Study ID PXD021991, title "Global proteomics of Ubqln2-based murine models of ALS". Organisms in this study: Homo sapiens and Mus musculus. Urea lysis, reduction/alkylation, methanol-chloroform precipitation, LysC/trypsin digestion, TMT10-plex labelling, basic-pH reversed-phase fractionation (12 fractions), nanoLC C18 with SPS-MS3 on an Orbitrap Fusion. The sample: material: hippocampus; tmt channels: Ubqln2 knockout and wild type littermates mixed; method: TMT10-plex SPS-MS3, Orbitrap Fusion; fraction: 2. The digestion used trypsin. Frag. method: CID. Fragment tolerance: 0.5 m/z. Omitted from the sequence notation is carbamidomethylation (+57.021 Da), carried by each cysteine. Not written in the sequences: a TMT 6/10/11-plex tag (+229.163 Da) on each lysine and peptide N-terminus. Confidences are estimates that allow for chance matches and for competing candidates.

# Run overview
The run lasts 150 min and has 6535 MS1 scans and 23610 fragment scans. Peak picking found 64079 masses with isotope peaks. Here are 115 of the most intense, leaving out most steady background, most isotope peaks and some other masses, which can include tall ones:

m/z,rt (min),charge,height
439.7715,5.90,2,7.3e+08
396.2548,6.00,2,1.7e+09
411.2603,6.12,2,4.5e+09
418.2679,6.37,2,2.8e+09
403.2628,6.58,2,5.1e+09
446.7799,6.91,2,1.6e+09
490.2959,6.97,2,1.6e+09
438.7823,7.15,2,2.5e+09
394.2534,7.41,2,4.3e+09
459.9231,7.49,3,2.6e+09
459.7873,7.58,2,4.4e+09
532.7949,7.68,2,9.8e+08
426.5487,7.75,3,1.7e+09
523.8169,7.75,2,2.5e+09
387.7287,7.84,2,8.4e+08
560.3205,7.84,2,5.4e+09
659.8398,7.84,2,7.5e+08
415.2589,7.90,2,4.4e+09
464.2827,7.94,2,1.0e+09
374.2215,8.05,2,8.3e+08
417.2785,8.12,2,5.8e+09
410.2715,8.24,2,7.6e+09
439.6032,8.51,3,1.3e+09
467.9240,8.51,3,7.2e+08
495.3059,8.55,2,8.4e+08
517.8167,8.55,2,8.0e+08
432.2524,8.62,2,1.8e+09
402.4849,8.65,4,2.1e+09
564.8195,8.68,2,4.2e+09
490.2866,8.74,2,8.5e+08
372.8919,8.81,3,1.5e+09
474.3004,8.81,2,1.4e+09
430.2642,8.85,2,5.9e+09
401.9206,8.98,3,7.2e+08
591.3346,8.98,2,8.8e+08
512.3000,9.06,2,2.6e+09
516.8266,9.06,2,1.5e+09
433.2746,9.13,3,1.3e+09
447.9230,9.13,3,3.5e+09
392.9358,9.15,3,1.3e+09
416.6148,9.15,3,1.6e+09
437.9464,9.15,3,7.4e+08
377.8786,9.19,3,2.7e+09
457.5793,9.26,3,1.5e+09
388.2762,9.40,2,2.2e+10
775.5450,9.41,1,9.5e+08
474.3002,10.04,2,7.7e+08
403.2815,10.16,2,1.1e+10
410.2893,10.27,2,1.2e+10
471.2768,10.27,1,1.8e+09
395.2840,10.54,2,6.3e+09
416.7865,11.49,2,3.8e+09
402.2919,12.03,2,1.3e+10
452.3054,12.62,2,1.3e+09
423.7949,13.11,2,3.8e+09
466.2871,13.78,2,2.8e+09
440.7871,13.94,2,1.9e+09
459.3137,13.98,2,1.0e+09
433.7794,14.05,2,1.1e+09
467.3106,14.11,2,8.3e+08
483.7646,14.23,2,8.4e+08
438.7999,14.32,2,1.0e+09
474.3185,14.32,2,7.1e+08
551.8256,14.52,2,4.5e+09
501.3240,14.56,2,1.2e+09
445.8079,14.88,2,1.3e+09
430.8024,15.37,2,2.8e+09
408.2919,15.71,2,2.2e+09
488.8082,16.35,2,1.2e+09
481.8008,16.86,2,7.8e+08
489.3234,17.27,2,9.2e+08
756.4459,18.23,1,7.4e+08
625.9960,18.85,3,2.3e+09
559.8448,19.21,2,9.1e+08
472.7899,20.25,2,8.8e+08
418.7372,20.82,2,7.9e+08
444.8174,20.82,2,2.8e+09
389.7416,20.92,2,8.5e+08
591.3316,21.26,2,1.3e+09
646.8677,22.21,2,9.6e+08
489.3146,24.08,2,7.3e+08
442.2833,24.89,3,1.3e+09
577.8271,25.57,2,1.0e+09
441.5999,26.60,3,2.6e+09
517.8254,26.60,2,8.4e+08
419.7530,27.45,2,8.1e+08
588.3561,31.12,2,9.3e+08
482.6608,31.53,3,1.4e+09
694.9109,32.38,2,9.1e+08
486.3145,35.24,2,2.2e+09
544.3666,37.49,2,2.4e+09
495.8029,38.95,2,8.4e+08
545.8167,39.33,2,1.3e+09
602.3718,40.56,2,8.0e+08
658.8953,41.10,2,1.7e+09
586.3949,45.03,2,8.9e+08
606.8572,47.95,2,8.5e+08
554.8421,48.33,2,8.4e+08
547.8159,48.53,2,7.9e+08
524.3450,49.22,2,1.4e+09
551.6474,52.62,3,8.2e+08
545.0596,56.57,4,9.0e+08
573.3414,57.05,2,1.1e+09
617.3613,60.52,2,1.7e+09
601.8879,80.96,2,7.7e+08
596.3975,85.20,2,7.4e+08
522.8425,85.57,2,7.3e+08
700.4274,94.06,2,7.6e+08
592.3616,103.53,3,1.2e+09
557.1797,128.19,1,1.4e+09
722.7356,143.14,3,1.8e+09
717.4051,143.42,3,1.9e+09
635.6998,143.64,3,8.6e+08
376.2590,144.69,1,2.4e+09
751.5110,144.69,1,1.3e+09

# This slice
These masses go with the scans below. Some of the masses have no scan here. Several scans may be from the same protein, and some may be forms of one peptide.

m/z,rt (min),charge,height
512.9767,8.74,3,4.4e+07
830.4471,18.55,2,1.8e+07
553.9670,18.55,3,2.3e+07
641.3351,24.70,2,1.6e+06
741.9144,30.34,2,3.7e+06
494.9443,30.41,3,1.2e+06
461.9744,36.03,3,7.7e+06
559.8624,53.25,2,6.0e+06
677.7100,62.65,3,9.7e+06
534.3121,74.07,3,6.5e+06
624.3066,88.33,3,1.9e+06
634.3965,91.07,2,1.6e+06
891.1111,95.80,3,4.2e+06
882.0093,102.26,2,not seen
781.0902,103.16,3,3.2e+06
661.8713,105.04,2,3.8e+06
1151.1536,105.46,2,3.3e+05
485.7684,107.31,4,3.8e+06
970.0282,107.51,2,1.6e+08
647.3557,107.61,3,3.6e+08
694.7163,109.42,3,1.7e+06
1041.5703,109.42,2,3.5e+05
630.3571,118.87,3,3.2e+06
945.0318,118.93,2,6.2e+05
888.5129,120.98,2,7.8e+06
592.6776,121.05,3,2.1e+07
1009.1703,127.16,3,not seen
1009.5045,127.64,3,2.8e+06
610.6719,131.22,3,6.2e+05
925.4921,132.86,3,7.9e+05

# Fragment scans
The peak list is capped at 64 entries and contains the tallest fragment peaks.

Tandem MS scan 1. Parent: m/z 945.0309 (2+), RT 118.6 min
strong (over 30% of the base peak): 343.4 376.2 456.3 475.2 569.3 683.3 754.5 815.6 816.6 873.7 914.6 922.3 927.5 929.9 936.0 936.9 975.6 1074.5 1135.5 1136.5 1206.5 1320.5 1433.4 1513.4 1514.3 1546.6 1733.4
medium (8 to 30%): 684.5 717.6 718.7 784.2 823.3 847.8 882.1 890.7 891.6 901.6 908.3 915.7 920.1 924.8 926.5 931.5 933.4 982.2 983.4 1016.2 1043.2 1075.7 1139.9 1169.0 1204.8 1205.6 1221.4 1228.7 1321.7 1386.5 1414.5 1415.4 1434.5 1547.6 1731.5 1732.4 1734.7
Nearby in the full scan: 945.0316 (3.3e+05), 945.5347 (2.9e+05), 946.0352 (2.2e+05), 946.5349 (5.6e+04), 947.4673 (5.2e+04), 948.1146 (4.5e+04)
Peak annotations: b1 343.4, y1 376.2, b2 456.3, y2 475.2, b3 569.3, b4 683.3, y10^2 717.6, b5 754.5, y5 815.6, y5 M+1 816.6, b6 914.6, b6 M+1 915.7, precursor-18^2 936.0, precursor-17^2 936.9, y6 975.6, b7 1074.5, b7 M+1 1075.7, y7 1135.5, y7 M+1 1136.5, y8 1206.5, b9 1228.7, y9 1320.5, b10 1414.5, y10 1433.4, y10 M+1 1434.5, y11 1546.6, y11 M+1 1547.6
Best candidate: ILLNACCPGWVK
Match probability: 0.99
Competing matches: none close

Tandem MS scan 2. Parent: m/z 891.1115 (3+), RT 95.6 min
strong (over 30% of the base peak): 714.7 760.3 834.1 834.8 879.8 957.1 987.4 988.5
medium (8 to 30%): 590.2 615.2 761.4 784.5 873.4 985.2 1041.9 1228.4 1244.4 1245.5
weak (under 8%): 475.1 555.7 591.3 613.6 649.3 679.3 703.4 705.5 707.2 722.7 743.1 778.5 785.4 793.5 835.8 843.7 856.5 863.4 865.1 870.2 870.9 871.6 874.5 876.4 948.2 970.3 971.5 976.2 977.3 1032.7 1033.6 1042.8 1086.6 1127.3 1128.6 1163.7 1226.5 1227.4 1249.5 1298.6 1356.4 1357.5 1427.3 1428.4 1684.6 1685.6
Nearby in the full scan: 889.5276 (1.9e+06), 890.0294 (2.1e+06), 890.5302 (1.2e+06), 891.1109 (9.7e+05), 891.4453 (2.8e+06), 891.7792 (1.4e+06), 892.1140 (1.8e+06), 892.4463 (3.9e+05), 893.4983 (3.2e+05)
Peak annotations: y4 475.1, y5 590.2, y5 M+1 591.3, b9^2 615.2, y13-18^2 649.3, y6 703.4, b11-18^2 705.5, b4 707.2, b11^2 714.7, y7 760.3, y7 M+1 761.4, b13-18^2 784.5, b13^2 793.5, b14-18^2 834.1, y8 873.4, y8 M+1 874.5, b17^2 985.2, y9 987.4, y9 M+1 988.5, b18^2 1041.9, y10 1086.6, b20^2 1163.7, b9 1228.4, y12 1244.4, y13-17 1298.6
Best candidate: EANYYGSLTQAGTVNLGLDENGR
Match probability: 0.99
Competing matches: none close

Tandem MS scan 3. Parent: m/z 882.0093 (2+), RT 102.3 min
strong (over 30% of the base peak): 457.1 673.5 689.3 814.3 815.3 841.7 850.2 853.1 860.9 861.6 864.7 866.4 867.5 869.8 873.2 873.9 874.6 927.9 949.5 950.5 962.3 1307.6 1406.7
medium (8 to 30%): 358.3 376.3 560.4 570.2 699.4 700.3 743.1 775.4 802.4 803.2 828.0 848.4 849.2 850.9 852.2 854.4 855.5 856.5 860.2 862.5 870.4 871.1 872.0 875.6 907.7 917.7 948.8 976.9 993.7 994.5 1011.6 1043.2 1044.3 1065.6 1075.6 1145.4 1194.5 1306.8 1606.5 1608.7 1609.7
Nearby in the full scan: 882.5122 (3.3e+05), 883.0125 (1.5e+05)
Peak annotations: b1 or y1-18 358.3, y1 376.3, b2 457.1, b3 570.2, y4 689.3, b4 699.4, y5 802.4, b5 814.3, precursor-18^2 873.2, precursor-17^2 873.9, y6 949.5, b8 1145.4, y9 1306.8
Best candidate: QVIEDFIAQNK
Match probability: 0.90
Competing matches: none close

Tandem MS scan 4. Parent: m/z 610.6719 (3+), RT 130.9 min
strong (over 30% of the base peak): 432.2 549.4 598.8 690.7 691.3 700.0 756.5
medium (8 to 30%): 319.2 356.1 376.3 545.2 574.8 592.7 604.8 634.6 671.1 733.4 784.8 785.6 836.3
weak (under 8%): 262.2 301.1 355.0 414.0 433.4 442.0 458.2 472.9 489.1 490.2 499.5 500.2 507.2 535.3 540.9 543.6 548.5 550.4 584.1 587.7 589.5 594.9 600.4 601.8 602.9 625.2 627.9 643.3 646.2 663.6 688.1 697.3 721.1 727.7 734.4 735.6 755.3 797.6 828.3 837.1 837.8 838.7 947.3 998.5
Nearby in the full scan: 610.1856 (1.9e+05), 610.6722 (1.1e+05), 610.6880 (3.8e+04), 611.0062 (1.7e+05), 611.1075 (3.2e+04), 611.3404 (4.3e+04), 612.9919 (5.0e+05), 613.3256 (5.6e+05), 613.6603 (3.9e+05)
Peak annotations: y2 262.2, y3-18 301.1, y3 319.2, y4 432.2, y4 M+1 433.4, b2 458.2, b3 or y5 545.2, b8^2 549.4, b9^2 592.7, y11^2 594.9, precursor-18^3 604.8, y6 646.2, b11-18^2 690.7, b11^2 700.0, y7 733.4, y7 M+1 734.4, b12^2 756.5, b13^2 784.8, b7 998.5
Best candidate: PMSPLQDVSTIIGSR
Match probability: 0.99
Competing matches: none close

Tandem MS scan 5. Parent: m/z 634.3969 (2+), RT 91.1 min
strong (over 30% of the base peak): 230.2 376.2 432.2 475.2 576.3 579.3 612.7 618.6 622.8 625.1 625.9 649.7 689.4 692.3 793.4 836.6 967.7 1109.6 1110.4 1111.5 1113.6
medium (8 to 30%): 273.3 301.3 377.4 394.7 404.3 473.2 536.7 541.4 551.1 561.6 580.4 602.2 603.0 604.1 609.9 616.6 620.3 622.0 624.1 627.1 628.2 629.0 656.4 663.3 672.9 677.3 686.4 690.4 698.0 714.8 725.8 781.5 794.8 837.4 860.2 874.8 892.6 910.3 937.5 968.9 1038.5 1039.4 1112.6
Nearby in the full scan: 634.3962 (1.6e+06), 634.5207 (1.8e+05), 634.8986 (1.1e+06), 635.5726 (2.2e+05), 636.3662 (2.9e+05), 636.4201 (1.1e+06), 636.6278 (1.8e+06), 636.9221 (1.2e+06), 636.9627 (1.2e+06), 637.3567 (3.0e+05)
Peak annotations: a1 273.3, y1 376.2, y1 M+1 377.4, a2 404.3, b2 432.2, y2 475.2, y3 576.3, b3 579.3, b3 M+1 580.4, precursor-18^2 625.1, y4 689.4, y4 M+1 690.4, b4 692.3, b5 793.4, y5 836.6, b6 892.6, y6 967.7
Best candidate: AMFLTVK
Match probability: 0.99
Competing matches: none close

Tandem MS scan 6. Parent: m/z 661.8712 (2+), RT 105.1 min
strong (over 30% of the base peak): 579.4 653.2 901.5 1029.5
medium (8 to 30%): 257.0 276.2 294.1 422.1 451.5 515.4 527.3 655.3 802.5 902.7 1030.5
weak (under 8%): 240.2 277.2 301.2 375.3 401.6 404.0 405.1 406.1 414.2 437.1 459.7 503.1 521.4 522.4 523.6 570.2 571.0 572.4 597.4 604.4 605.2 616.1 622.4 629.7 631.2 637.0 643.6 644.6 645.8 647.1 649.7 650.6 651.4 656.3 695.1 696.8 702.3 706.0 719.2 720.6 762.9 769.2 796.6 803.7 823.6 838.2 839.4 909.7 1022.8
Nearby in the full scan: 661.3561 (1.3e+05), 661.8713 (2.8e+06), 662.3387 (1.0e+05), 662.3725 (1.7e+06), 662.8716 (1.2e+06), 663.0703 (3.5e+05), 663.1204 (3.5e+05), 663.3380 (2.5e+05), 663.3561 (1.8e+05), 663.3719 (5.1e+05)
Peak annotations: y2-18 276.2, y2 294.1, b1 301.2, y3-17 405.1, y3-17 M+1 406.1, b2 414.2, y3 422.1, y4 521.4, b3 527.3, precursor-18^2 653.2, b4 655.3, b4 M+1 656.3, b5 802.5, b5 M+1 803.7, b6 901.5, b6 M+1 902.7, b7 1029.5, b7 M+1 1030.5
Best candidate: ALLQM(ox)VQQF
Match probability: 0.99
Competing matches: none close

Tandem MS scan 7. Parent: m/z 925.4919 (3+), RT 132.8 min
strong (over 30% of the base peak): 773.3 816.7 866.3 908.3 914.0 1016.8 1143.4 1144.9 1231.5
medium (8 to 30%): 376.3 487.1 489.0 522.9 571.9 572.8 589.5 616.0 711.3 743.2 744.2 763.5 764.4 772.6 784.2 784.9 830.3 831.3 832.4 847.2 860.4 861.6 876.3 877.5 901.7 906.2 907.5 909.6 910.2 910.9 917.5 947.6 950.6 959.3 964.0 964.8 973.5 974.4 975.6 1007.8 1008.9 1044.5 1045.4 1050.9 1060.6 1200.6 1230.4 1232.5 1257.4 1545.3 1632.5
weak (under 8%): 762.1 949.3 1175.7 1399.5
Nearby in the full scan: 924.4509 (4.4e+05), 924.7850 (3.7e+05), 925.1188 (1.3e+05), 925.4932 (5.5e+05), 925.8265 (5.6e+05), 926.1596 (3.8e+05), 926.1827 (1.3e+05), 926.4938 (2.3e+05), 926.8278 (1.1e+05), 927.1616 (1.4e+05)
Peak annotations: y1 376.3, b9^2 616.0, y13^2 773.3, y14^2 816.7, b5 860.4, b5 M+1 861.6, y15^2 866.3, y6 876.3, y16^2 901.7, y7 947.6, y17-18^2 949.3, b6 973.5, b6 M+1 974.4, b7 1044.5, b7 M+1 1045.4, y8 1060.6, b20^2 1143.4, y9 1175.7
Best candidate: EN(deam)CLILAVSPANSDLANSDALK
Match probability: 0.95
Competing matches: none close

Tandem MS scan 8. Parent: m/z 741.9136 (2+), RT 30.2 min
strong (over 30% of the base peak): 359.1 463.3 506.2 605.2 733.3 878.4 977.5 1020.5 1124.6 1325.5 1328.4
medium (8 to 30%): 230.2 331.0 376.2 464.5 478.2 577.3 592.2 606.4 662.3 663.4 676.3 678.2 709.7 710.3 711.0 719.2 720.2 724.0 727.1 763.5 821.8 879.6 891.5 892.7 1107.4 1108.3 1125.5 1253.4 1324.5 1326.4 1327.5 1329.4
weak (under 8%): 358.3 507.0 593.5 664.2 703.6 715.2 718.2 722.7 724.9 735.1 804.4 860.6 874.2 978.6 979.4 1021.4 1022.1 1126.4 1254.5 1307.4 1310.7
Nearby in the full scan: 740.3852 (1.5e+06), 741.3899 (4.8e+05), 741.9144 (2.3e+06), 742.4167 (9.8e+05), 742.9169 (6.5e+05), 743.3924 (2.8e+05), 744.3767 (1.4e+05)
Peak annotations: a1 331.0, y1-18 358.3, b1 359.1, y1 376.2, y2 463.3, a2 478.2, b2 506.2, b2 M+1 507.0, a3 577.3, y3 592.2, b3 605.2, b3 M+1 606.4, b4 662.3, b4 M+1 663.4, y4 720.2, precursor-18^2 733.3, b5 763.5, y5-17 804.4, y6 878.4, y6 M+1 879.6, b6 891.5, b6 M+1 892.7, y7 977.5, y7 M+1 978.6, b7 1020.5, b7 M+1 1021.4, b8 1107.4, b8 M+1 1108.3, y8 1124.6, y8 M+1 1125.5
Best candidate: EFVGTQESK
Match probability: 0.99
Competing matches: none close

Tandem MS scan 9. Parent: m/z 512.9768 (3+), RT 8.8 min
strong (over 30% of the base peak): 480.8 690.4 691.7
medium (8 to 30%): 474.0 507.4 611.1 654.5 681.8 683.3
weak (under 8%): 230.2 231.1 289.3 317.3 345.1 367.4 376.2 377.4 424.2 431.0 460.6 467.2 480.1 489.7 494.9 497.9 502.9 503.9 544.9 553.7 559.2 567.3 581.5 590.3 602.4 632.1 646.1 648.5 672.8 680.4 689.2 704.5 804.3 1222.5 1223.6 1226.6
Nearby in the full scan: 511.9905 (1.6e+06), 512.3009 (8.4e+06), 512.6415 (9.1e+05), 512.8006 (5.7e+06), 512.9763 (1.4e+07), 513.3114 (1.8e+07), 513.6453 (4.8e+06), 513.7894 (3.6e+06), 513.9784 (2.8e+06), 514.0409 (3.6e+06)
Peak annotations: y2^2 367.4, y1 376.2, y1 M+1 377.4, y3^2 424.2, y4-18^2 480.8, y4^2 489.7, precursor-18^3 507.4, b6^2 581.5, y6^2 611.1, b4 690.4
Best candidate: SNQMNKK
Match probability: 0.99
Competing matches: none close

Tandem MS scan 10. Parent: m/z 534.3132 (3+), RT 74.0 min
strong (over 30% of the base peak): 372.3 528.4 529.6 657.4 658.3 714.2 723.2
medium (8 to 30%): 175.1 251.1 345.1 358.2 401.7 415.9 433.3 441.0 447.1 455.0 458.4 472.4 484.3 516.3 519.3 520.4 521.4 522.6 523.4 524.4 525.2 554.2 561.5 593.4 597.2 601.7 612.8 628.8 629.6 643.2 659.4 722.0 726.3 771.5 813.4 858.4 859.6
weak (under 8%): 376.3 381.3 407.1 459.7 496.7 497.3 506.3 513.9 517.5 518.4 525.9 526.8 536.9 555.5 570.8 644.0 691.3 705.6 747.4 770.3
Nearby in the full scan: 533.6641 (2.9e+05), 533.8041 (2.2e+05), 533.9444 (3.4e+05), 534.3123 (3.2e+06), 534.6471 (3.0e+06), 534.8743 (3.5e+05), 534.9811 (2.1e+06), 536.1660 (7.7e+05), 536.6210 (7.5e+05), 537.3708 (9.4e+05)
Peak annotations: y1 175.1, b2^2 251.1, b1 345.1, b4^2 372.3, b5^2 415.9, b6^2 472.4, precursor-18^3 528.4, b7^2 536.9, b8^2 593.4, y10^2 628.8, b9^2 657.4, b10^2 714.2, b4-17 726.3, y6 771.5, y7 858.4, y7 M+1 859.6
Best candidate: DRLESLELQLR
Match probability: 0.99
Competing matches: none close

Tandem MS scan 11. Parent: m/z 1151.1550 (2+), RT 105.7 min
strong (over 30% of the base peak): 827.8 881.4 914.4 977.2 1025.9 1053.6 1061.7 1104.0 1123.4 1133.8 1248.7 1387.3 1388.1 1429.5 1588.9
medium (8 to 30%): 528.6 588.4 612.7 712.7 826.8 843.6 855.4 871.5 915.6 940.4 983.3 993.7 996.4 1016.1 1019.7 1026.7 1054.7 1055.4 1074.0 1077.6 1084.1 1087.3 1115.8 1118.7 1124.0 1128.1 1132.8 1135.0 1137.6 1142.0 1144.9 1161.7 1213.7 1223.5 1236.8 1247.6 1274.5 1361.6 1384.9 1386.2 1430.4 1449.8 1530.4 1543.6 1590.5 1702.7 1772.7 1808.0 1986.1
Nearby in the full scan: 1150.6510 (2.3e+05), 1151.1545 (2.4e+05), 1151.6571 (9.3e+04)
Peak annotations: nothing assigned
Best candidate: unassigned

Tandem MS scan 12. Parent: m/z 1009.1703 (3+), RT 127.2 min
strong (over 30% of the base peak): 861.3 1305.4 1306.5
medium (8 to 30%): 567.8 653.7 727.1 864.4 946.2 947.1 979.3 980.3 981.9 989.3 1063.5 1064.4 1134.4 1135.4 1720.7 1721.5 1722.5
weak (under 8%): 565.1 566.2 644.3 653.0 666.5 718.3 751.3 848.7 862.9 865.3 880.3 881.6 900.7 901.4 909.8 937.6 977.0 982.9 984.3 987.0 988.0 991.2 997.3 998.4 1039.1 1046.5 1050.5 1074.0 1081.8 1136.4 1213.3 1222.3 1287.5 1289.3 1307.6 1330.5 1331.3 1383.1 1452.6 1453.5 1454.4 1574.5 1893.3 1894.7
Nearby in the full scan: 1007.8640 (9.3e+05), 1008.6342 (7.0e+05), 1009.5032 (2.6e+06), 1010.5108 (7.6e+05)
Peak annotations: y5 565.1, b9^2 567.8, y13^2 653.7, y14^2 727.1, y7 751.3, b14^2 861.3, b6 864.4, b6 M+1 865.3, y8 880.3, y18^2 946.2, y9 979.3, y19^2 981.9, y10 1050.5, b8 1063.5, b8 M+1 1064.4, b9 or y11-17 1134.4, y13-18 1287.5, y13 1305.4, y13 M+1 1306.5, b11 1330.5, b11 M+1 1331.3, y14 1452.6, y14 M+1 1453.5, b14 1720.7, b14 M+1 1721.5
Best candidate: TSGELFAQAPVDQFPGTAVESVTDSSR
Match probability: 0.90
Competing matches: none close

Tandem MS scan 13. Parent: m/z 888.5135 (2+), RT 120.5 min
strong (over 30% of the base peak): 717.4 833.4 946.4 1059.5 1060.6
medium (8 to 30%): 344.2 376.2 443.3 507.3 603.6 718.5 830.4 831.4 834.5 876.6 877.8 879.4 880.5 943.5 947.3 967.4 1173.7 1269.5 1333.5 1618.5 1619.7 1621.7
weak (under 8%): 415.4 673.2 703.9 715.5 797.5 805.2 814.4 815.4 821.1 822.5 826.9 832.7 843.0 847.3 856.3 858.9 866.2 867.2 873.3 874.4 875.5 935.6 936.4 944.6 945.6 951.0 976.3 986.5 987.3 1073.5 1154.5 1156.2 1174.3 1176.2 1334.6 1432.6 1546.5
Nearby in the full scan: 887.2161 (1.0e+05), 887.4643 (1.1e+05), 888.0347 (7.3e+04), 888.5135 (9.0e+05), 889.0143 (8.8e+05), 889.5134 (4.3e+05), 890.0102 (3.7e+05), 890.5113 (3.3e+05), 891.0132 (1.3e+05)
Peak annotations: b1 344.2, y1 376.2, a2 415.4, b2 443.3, y2 507.3, y4 717.4, y4 M+1 718.5, b5-18 815.4, y5 830.4, b5 833.4, b5 M+1 834.5, precursor-18^2 879.4, y6 943.5, y6 M+1 944.6, b6 946.4, b6 M+1 947.3, b7 1059.5, b7 M+1 1060.6, y8 1173.7, b9 1269.5, y9 1333.5, y9 M+1 1334.6
Best candidate: NVCTELLPIMK
Match probability: 0.99
Competing matches: none close

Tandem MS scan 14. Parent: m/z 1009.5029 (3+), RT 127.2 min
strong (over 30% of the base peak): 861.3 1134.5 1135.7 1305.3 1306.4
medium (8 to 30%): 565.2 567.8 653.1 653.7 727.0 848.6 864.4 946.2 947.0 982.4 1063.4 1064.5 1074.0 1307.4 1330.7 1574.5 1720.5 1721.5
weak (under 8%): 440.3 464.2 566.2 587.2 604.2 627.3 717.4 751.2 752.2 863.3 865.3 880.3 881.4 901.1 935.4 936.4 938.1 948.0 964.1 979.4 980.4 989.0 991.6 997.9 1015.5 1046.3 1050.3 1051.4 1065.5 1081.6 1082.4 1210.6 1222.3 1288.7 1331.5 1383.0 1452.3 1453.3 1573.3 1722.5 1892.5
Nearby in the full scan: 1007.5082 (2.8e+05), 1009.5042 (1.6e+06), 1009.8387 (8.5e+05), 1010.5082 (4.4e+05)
Against scan 12, the neutral mass is about 1.00 Da heavier. Recurring here: that scan's b14^2, y5, y7, y8, y9, y10, y13^2 and y14^2.
Peak annotations: y4 464.2, y5 565.2, b9^2 567.8, b4 604.2, y13^2 653.7, b5 717.4, y14^2 727.0, y7 751.2, y7 M+1 752.2, y16^2 848.6, b14^2 861.3, y8-17 863.3, b6 864.4, b6 M+1 865.3, y8 880.3, y8 M+1 881.4, b7 935.4, y18^2 947.0, y9 979.4, y9 M+1 980.4, y19^2 982.4, b17^2 989.0, b18-18^2 1015.5, y10 1050.3, b8 1063.4, b19^2 1074.0, y21^2 1082.4, b9 1134.5, y25^2 1305.3, b11 1330.7, b11 M+1 1331.5, b25^2 1383.0
Best candidate: TSGELFAQAPVDQ(deam)FPGTAVESVTDSSR
Match probability: 0.80
Competing matches: TSGELFAQAPVDQFPGTAVESVTDSSR as its M+1 isotope - 0.10

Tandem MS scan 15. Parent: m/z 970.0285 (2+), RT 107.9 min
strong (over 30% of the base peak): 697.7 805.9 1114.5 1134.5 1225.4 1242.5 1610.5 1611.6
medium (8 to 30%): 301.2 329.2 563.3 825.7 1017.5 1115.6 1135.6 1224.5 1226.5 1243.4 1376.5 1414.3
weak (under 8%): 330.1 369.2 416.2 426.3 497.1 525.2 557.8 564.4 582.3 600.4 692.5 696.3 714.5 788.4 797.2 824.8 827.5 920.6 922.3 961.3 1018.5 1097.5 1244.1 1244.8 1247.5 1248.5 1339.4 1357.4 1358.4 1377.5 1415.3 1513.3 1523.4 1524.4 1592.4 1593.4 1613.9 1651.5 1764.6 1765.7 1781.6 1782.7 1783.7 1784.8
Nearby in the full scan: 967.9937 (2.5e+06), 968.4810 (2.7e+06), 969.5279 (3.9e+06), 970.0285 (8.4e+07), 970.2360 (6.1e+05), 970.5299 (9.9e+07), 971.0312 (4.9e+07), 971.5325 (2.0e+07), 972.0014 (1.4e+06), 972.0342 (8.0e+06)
Peak annotations: a1 301.2, b1 329.2, y3 416.2, a3 497.1, b3 525.2, y9^2 557.8, y4 563.3, b4 582.3, y5 692.5, y14^2 805.9, b6 825.7, y7 920.6, y8 1017.5, y8 M+1 1018.5, y9 1114.5, y9 M+1 1115.6, b9 1134.5, b9 M+1 1135.6, y10-18 1224.5, y10 1242.5, y10 M+1 1243.4, b10 1247.5, b10 M+1 1248.5, y11 1357.4, y11 M+1 1358.4, b11 1376.5, b11 M+1 1377.5, y12 1414.3, y12 M+1 1415.3, y14 1610.5, y14 M+1 1611.6, b14 1764.6, b14 M+1 1765.7
Best candidate: VPVGDQPPDIEFQIR
Match probability: 0.99
Competing matches: none close

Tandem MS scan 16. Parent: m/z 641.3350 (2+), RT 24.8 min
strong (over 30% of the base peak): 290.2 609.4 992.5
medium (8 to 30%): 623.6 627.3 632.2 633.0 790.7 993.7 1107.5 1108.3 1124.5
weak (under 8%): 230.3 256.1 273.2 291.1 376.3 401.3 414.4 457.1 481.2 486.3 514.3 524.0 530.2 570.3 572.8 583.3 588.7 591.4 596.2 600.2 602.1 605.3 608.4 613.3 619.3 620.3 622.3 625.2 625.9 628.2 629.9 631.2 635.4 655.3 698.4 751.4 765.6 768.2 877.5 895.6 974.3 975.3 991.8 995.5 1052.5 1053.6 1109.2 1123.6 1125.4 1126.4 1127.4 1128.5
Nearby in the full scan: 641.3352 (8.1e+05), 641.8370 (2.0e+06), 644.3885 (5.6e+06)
Peak annotations: y2 290.2, b2 401.3, a3 486.3, b3 514.3, b4-18 609.4, b4 627.3, b4 M+1 628.2, precursor-18^2 632.2, y5 655.3, b6 877.5, b7 992.5, b7 M+1 993.7, y8 995.5, b8 1107.5, b8 M+1 1108.3
Best candidate: GNLIYSDN(deam)R
Match probability: 0.99
Competing matches: none close

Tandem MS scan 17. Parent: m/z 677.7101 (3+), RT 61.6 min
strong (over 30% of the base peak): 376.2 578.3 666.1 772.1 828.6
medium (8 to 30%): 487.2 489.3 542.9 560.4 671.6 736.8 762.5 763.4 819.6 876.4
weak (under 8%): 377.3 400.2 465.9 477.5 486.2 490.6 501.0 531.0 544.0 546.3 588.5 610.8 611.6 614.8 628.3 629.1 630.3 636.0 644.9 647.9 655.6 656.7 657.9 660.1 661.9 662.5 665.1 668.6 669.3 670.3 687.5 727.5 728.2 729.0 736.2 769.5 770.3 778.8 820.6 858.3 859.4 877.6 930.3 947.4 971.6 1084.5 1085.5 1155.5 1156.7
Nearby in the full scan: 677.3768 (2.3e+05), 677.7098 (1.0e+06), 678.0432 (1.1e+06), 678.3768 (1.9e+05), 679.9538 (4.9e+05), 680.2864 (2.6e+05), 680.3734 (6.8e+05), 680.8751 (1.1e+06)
Relative to scan 7, this peptide measures about 743.35 Da lighter. Recurring here: that scan's y1, y6 and y7. Moved by the same mass, divided by the ion's charge: that scan's b20^2 to 772.1 (b14^2 here).
Peak annotations: y1 376.2, y1 M+1 377.3, b2 400.2, b8^2 486.2, b3 487.2, y2 489.3, b9^2 542.9, y3 560.4, b10^2 578.3, y9^2 588.5, precursor-18^3 671.6, b13^2 736.8, y5 762.5, b6 769.5, b14^2 772.1, b15-18^2 819.6, b15^2 828.6, y6-17 859.4, y6 876.4, y6 M+1 877.6, y7 947.4, b8 971.6, b9 1084.5, b9 M+1 1085.5, b10 1155.5, b10 M+1 1156.7
Best candidate: AVSPANSDLANSDALK
Match probability: 0.99
Competing matches: none close

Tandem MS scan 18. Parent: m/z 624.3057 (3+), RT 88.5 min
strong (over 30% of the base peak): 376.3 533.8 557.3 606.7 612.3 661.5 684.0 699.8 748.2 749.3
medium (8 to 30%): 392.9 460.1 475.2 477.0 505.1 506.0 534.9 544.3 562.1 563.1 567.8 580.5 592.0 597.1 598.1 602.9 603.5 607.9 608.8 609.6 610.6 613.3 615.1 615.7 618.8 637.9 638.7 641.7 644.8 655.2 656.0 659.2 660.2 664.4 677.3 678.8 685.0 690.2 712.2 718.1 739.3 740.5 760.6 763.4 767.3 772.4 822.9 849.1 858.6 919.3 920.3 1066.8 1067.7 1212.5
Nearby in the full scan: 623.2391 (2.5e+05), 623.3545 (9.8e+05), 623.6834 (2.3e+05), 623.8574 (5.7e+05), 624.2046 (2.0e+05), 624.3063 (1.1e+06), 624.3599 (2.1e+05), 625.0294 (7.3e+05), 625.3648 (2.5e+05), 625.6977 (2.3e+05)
Peak annotations: y1 376.3, b6^2 460.1, y6^2 477.0, y2 or a3 505.1, b7^2 533.8, y3 562.1, b9^2 655.2, y4-18 659.2, y4-18 M+1 660.2, y4 677.3, b10^2 684.0, b11^2 748.2, b6 919.3
Best candidate: DGMWEAFQDGEK
Match probability: 0.99
Competing matches: none close

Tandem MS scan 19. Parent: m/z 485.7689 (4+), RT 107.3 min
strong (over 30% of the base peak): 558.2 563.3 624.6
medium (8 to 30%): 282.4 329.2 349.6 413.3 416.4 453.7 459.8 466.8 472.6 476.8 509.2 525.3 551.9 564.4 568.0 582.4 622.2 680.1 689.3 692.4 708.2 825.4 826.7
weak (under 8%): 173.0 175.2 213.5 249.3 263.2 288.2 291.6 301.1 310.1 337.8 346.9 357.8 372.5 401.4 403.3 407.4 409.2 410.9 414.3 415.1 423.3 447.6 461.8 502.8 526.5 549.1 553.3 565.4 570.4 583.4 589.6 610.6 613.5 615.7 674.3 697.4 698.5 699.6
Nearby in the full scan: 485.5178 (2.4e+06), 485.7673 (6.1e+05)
Peak annotations: y1 175.2, y4^2 282.4, y2 288.2, b1 329.2, b7^2 461.8, y8^2 509.2, b3 525.3, b3 M+1 526.5, y9^2 558.2, y4 563.3, b9^2 568.0, b4 582.4, b4 M+1 583.4, y10^2 622.2, b10^2 624.6, y5-18 674.3, b11^2 689.3, y5 692.4, b5 697.4, b5 M+1 698.5, y12^2 708.2, b6 825.4, b13^2 826.7
Best candidate: VPVGDQPPDIEFQIR as its M+1 isotope
Match probability: 0.99
Competing matches: none close

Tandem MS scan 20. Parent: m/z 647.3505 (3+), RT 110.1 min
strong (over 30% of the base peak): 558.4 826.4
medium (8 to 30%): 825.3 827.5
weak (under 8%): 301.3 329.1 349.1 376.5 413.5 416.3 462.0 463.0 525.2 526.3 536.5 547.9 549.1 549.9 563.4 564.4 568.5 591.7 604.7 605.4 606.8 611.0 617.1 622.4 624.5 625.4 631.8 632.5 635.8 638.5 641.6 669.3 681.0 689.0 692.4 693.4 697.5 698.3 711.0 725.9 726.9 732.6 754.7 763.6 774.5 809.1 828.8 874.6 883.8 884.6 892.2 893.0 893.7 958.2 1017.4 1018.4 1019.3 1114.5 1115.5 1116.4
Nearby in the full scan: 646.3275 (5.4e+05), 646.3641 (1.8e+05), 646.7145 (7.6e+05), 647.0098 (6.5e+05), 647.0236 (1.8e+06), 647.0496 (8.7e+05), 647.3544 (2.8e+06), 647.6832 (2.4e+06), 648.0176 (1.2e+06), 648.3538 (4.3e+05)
Compared with scan 15, this peptide measures about 0.99 Da heavier. Shared peaks include scan 15's b1, b3 and b6.
Peak annotations: b1 329.1, b3 525.2, y9^2 558.4, y10^2 622.4, b10^2 624.5, b11^2 689.0, b5 697.5, b6 825.3, y8 1018.4, y8 M+1 1019.3, y9 1115.5, y9 M+1 1116.4
Best candidate: VPVGDQPPDIEFQ(deam)IR
Match probability: 0.55
Competing matches: VPVGDQ(deam)PPDIEFQIR - 0.05

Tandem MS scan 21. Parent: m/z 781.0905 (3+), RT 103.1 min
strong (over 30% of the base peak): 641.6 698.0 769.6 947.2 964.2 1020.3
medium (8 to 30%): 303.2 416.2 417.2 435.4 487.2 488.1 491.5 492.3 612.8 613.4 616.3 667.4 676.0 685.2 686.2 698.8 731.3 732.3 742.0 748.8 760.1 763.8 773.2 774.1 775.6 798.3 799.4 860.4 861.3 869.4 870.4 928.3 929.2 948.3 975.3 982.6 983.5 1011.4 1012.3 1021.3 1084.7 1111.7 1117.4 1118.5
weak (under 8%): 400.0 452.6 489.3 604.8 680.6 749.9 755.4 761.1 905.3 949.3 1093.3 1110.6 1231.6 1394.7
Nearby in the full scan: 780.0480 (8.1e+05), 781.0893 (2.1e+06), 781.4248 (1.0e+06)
Peak annotations: y2 or a1 303.2, y3 416.2, y4 487.2, y4 M+1 488.1, b10^2 612.8, y5 or y11^2 616.3, b11^2 641.6, b5-18 667.4, y12^2 680.6, b5 685.2, b12^2 698.0, y6 731.3, b6 798.3, b6 M+1 799.4, y7 860.4, y7 M+1 861.3, b7 869.4, b7 M+1 870.4, b16^2 928.3, y8 947.2, y8 M+1 948.3, b8 982.6, b8 M+1 983.5, b18^2 1020.3, b9 1110.6, y10 1117.4, y11 1231.6, b12 1394.7
Best candidate: TASPVIALQNGLSEDEALQR
Match probability: 0.99
Competing matches: none close

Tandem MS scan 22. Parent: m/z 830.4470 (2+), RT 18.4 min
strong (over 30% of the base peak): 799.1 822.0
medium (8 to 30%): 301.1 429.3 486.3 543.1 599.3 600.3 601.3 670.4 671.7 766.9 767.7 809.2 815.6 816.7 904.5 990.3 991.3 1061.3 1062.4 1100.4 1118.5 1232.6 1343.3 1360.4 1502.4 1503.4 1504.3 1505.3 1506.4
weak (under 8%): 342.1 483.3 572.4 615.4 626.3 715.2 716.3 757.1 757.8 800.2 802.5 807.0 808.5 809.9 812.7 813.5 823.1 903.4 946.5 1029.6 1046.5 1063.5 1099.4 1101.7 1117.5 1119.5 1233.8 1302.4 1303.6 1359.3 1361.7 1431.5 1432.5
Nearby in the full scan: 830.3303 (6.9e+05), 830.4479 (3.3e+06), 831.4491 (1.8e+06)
Peak annotations: b1 301.1, y3-17 342.1, b2 429.3, b3 486.3, y5 543.1, b4 599.3, b5 670.4, y7 715.2, y8 802.5, y9 903.4, b9 1046.5, b10-17 1100.4, b10 1117.5
Best candidate: AQGLASTSTAPSPSR
Match probability: 0.99
Competing matches: none close

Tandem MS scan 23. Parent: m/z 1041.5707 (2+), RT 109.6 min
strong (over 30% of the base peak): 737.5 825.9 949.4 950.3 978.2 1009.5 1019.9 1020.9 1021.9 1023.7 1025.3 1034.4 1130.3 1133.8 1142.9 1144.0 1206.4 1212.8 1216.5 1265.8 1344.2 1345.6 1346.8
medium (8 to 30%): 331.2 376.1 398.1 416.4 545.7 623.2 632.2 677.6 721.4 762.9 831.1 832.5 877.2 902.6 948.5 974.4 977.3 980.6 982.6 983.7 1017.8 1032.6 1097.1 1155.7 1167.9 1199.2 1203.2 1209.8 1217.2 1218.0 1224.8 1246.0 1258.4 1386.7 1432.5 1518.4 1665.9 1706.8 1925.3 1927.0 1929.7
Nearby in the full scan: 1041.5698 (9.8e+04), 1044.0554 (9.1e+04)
Peak annotations: y1 376.1, b2-18 398.1, b2 416.4, b4-18 632.2, y4 677.6, b5 737.5, b7 949.4, b7 M+1 950.3, precursor-18^2 1032.6, y9 1133.8, y11 1345.6, y12 1432.5, b15 1706.8
Best candidate: SVSFSPDGSQLALGMK
Match probability: 0.90
Competing matches: none close

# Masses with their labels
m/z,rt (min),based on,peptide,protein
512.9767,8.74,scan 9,SNQMNKK,Dnm1
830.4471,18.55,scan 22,AQGLASTSTAPSPSR,Zfand2b
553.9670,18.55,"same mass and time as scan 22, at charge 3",AQGLASTSTAPSPSR,Zfand2b
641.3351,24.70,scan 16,GNLIYSDN(deam)R,Grin2a
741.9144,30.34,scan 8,EFVGTQESK,Eml6
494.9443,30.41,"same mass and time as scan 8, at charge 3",EFVGTQESK,Eml6
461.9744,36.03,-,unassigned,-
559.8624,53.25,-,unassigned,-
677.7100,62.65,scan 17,AVSPANSDLANSDALK,Dnm1
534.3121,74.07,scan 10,DRLESLELQLR,Nptx2
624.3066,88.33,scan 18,DGMWEAFQDGEK,Nptx2
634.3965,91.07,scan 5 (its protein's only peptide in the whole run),AMFLTVK,Dscaml1 (rests on one peptide)
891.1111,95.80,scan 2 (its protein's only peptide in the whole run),EANYYGSLTQAGTVNLGLDENGR,Isyna1 (rests on one peptide)
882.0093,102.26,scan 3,QVIEDFIAQNK,Dnajc16
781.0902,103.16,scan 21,TASPVIALQNGLSEDEALQR,Zfand2b
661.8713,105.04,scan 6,ALLQM(ox)VQQF,Dnm1 (or a close relative)
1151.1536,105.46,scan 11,unassigned,-
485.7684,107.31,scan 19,VPVGDQPPDIEFQIR as its M+1 isotope,Dnm1
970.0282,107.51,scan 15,VPVGDQPPDIEFQIR,Dnm1
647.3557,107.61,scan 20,VPVGDQPPDIEFQ(deam)IR (uncertain),"Dnm1, if the peptide is right"
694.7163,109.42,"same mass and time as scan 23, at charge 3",SVSFSPDGSQLALGMK,Eml6
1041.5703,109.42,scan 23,SVSFSPDGSQLALGMK,Eml6
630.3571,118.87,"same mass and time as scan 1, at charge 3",ILLNACCPGWVK,Cbr3
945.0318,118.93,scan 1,ILLNACCPGWVK,Cbr3
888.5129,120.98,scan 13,NVCTELLPIMK,Cbr3
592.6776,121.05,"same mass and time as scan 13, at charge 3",NVCTELLPIMK,Cbr3
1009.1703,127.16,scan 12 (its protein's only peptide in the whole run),TSGELFAQAPVDQFPGTAVESVTDSSR,Necap2 (rests on one peptide)
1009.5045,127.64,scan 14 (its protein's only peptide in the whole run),TSGELFAQAPVDQ(deam)FPGTAVESVTDSSR (uncertain),Necap2 (rests on one peptide)
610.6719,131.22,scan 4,PMSPLQDVSTIIGSR,Relch
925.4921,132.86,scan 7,EN(deam)CLILAVSPANSDLANSDALK,Dnm1

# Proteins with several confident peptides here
- Scans 1 and 13: 2 peptides of Carbonyl reductase [NADPH] 3 (Cbr3, Q8K354). These scans cover residues 120-130 and 221-232 of its 277 residues.
- Scans 6, 7, 9, 15, 17 and 19: 5 peptides of Dynamin-1 (Dnm1, P39053). These scans cover residues 143-157, 167-188, 328-336 and 503-509 of its 867 residues. 1 of the peptides could also come from a close relative. Scan 20 may belong here too.
- Scans 8 and 23: 2 peptides of Echinoderm microtubule-associated protein-like 6 (Eml6, Q5SQM0). These scans cover residues 371-386 and 1269-1277 of its 1958 residues.
- Scans 10 and 18: 2 peptides of Neuronal pentraxin-2 (Nptx2, O70340). These scans cover residues 134-144 and 318-329 of its 429 residues.
- Scans 21 and 22: 2 peptides of AN1-type zinc finger protein 2B (Zfand2b, Q91X58). These scans cover residues 152-166 and 185-204 of its 257 residues.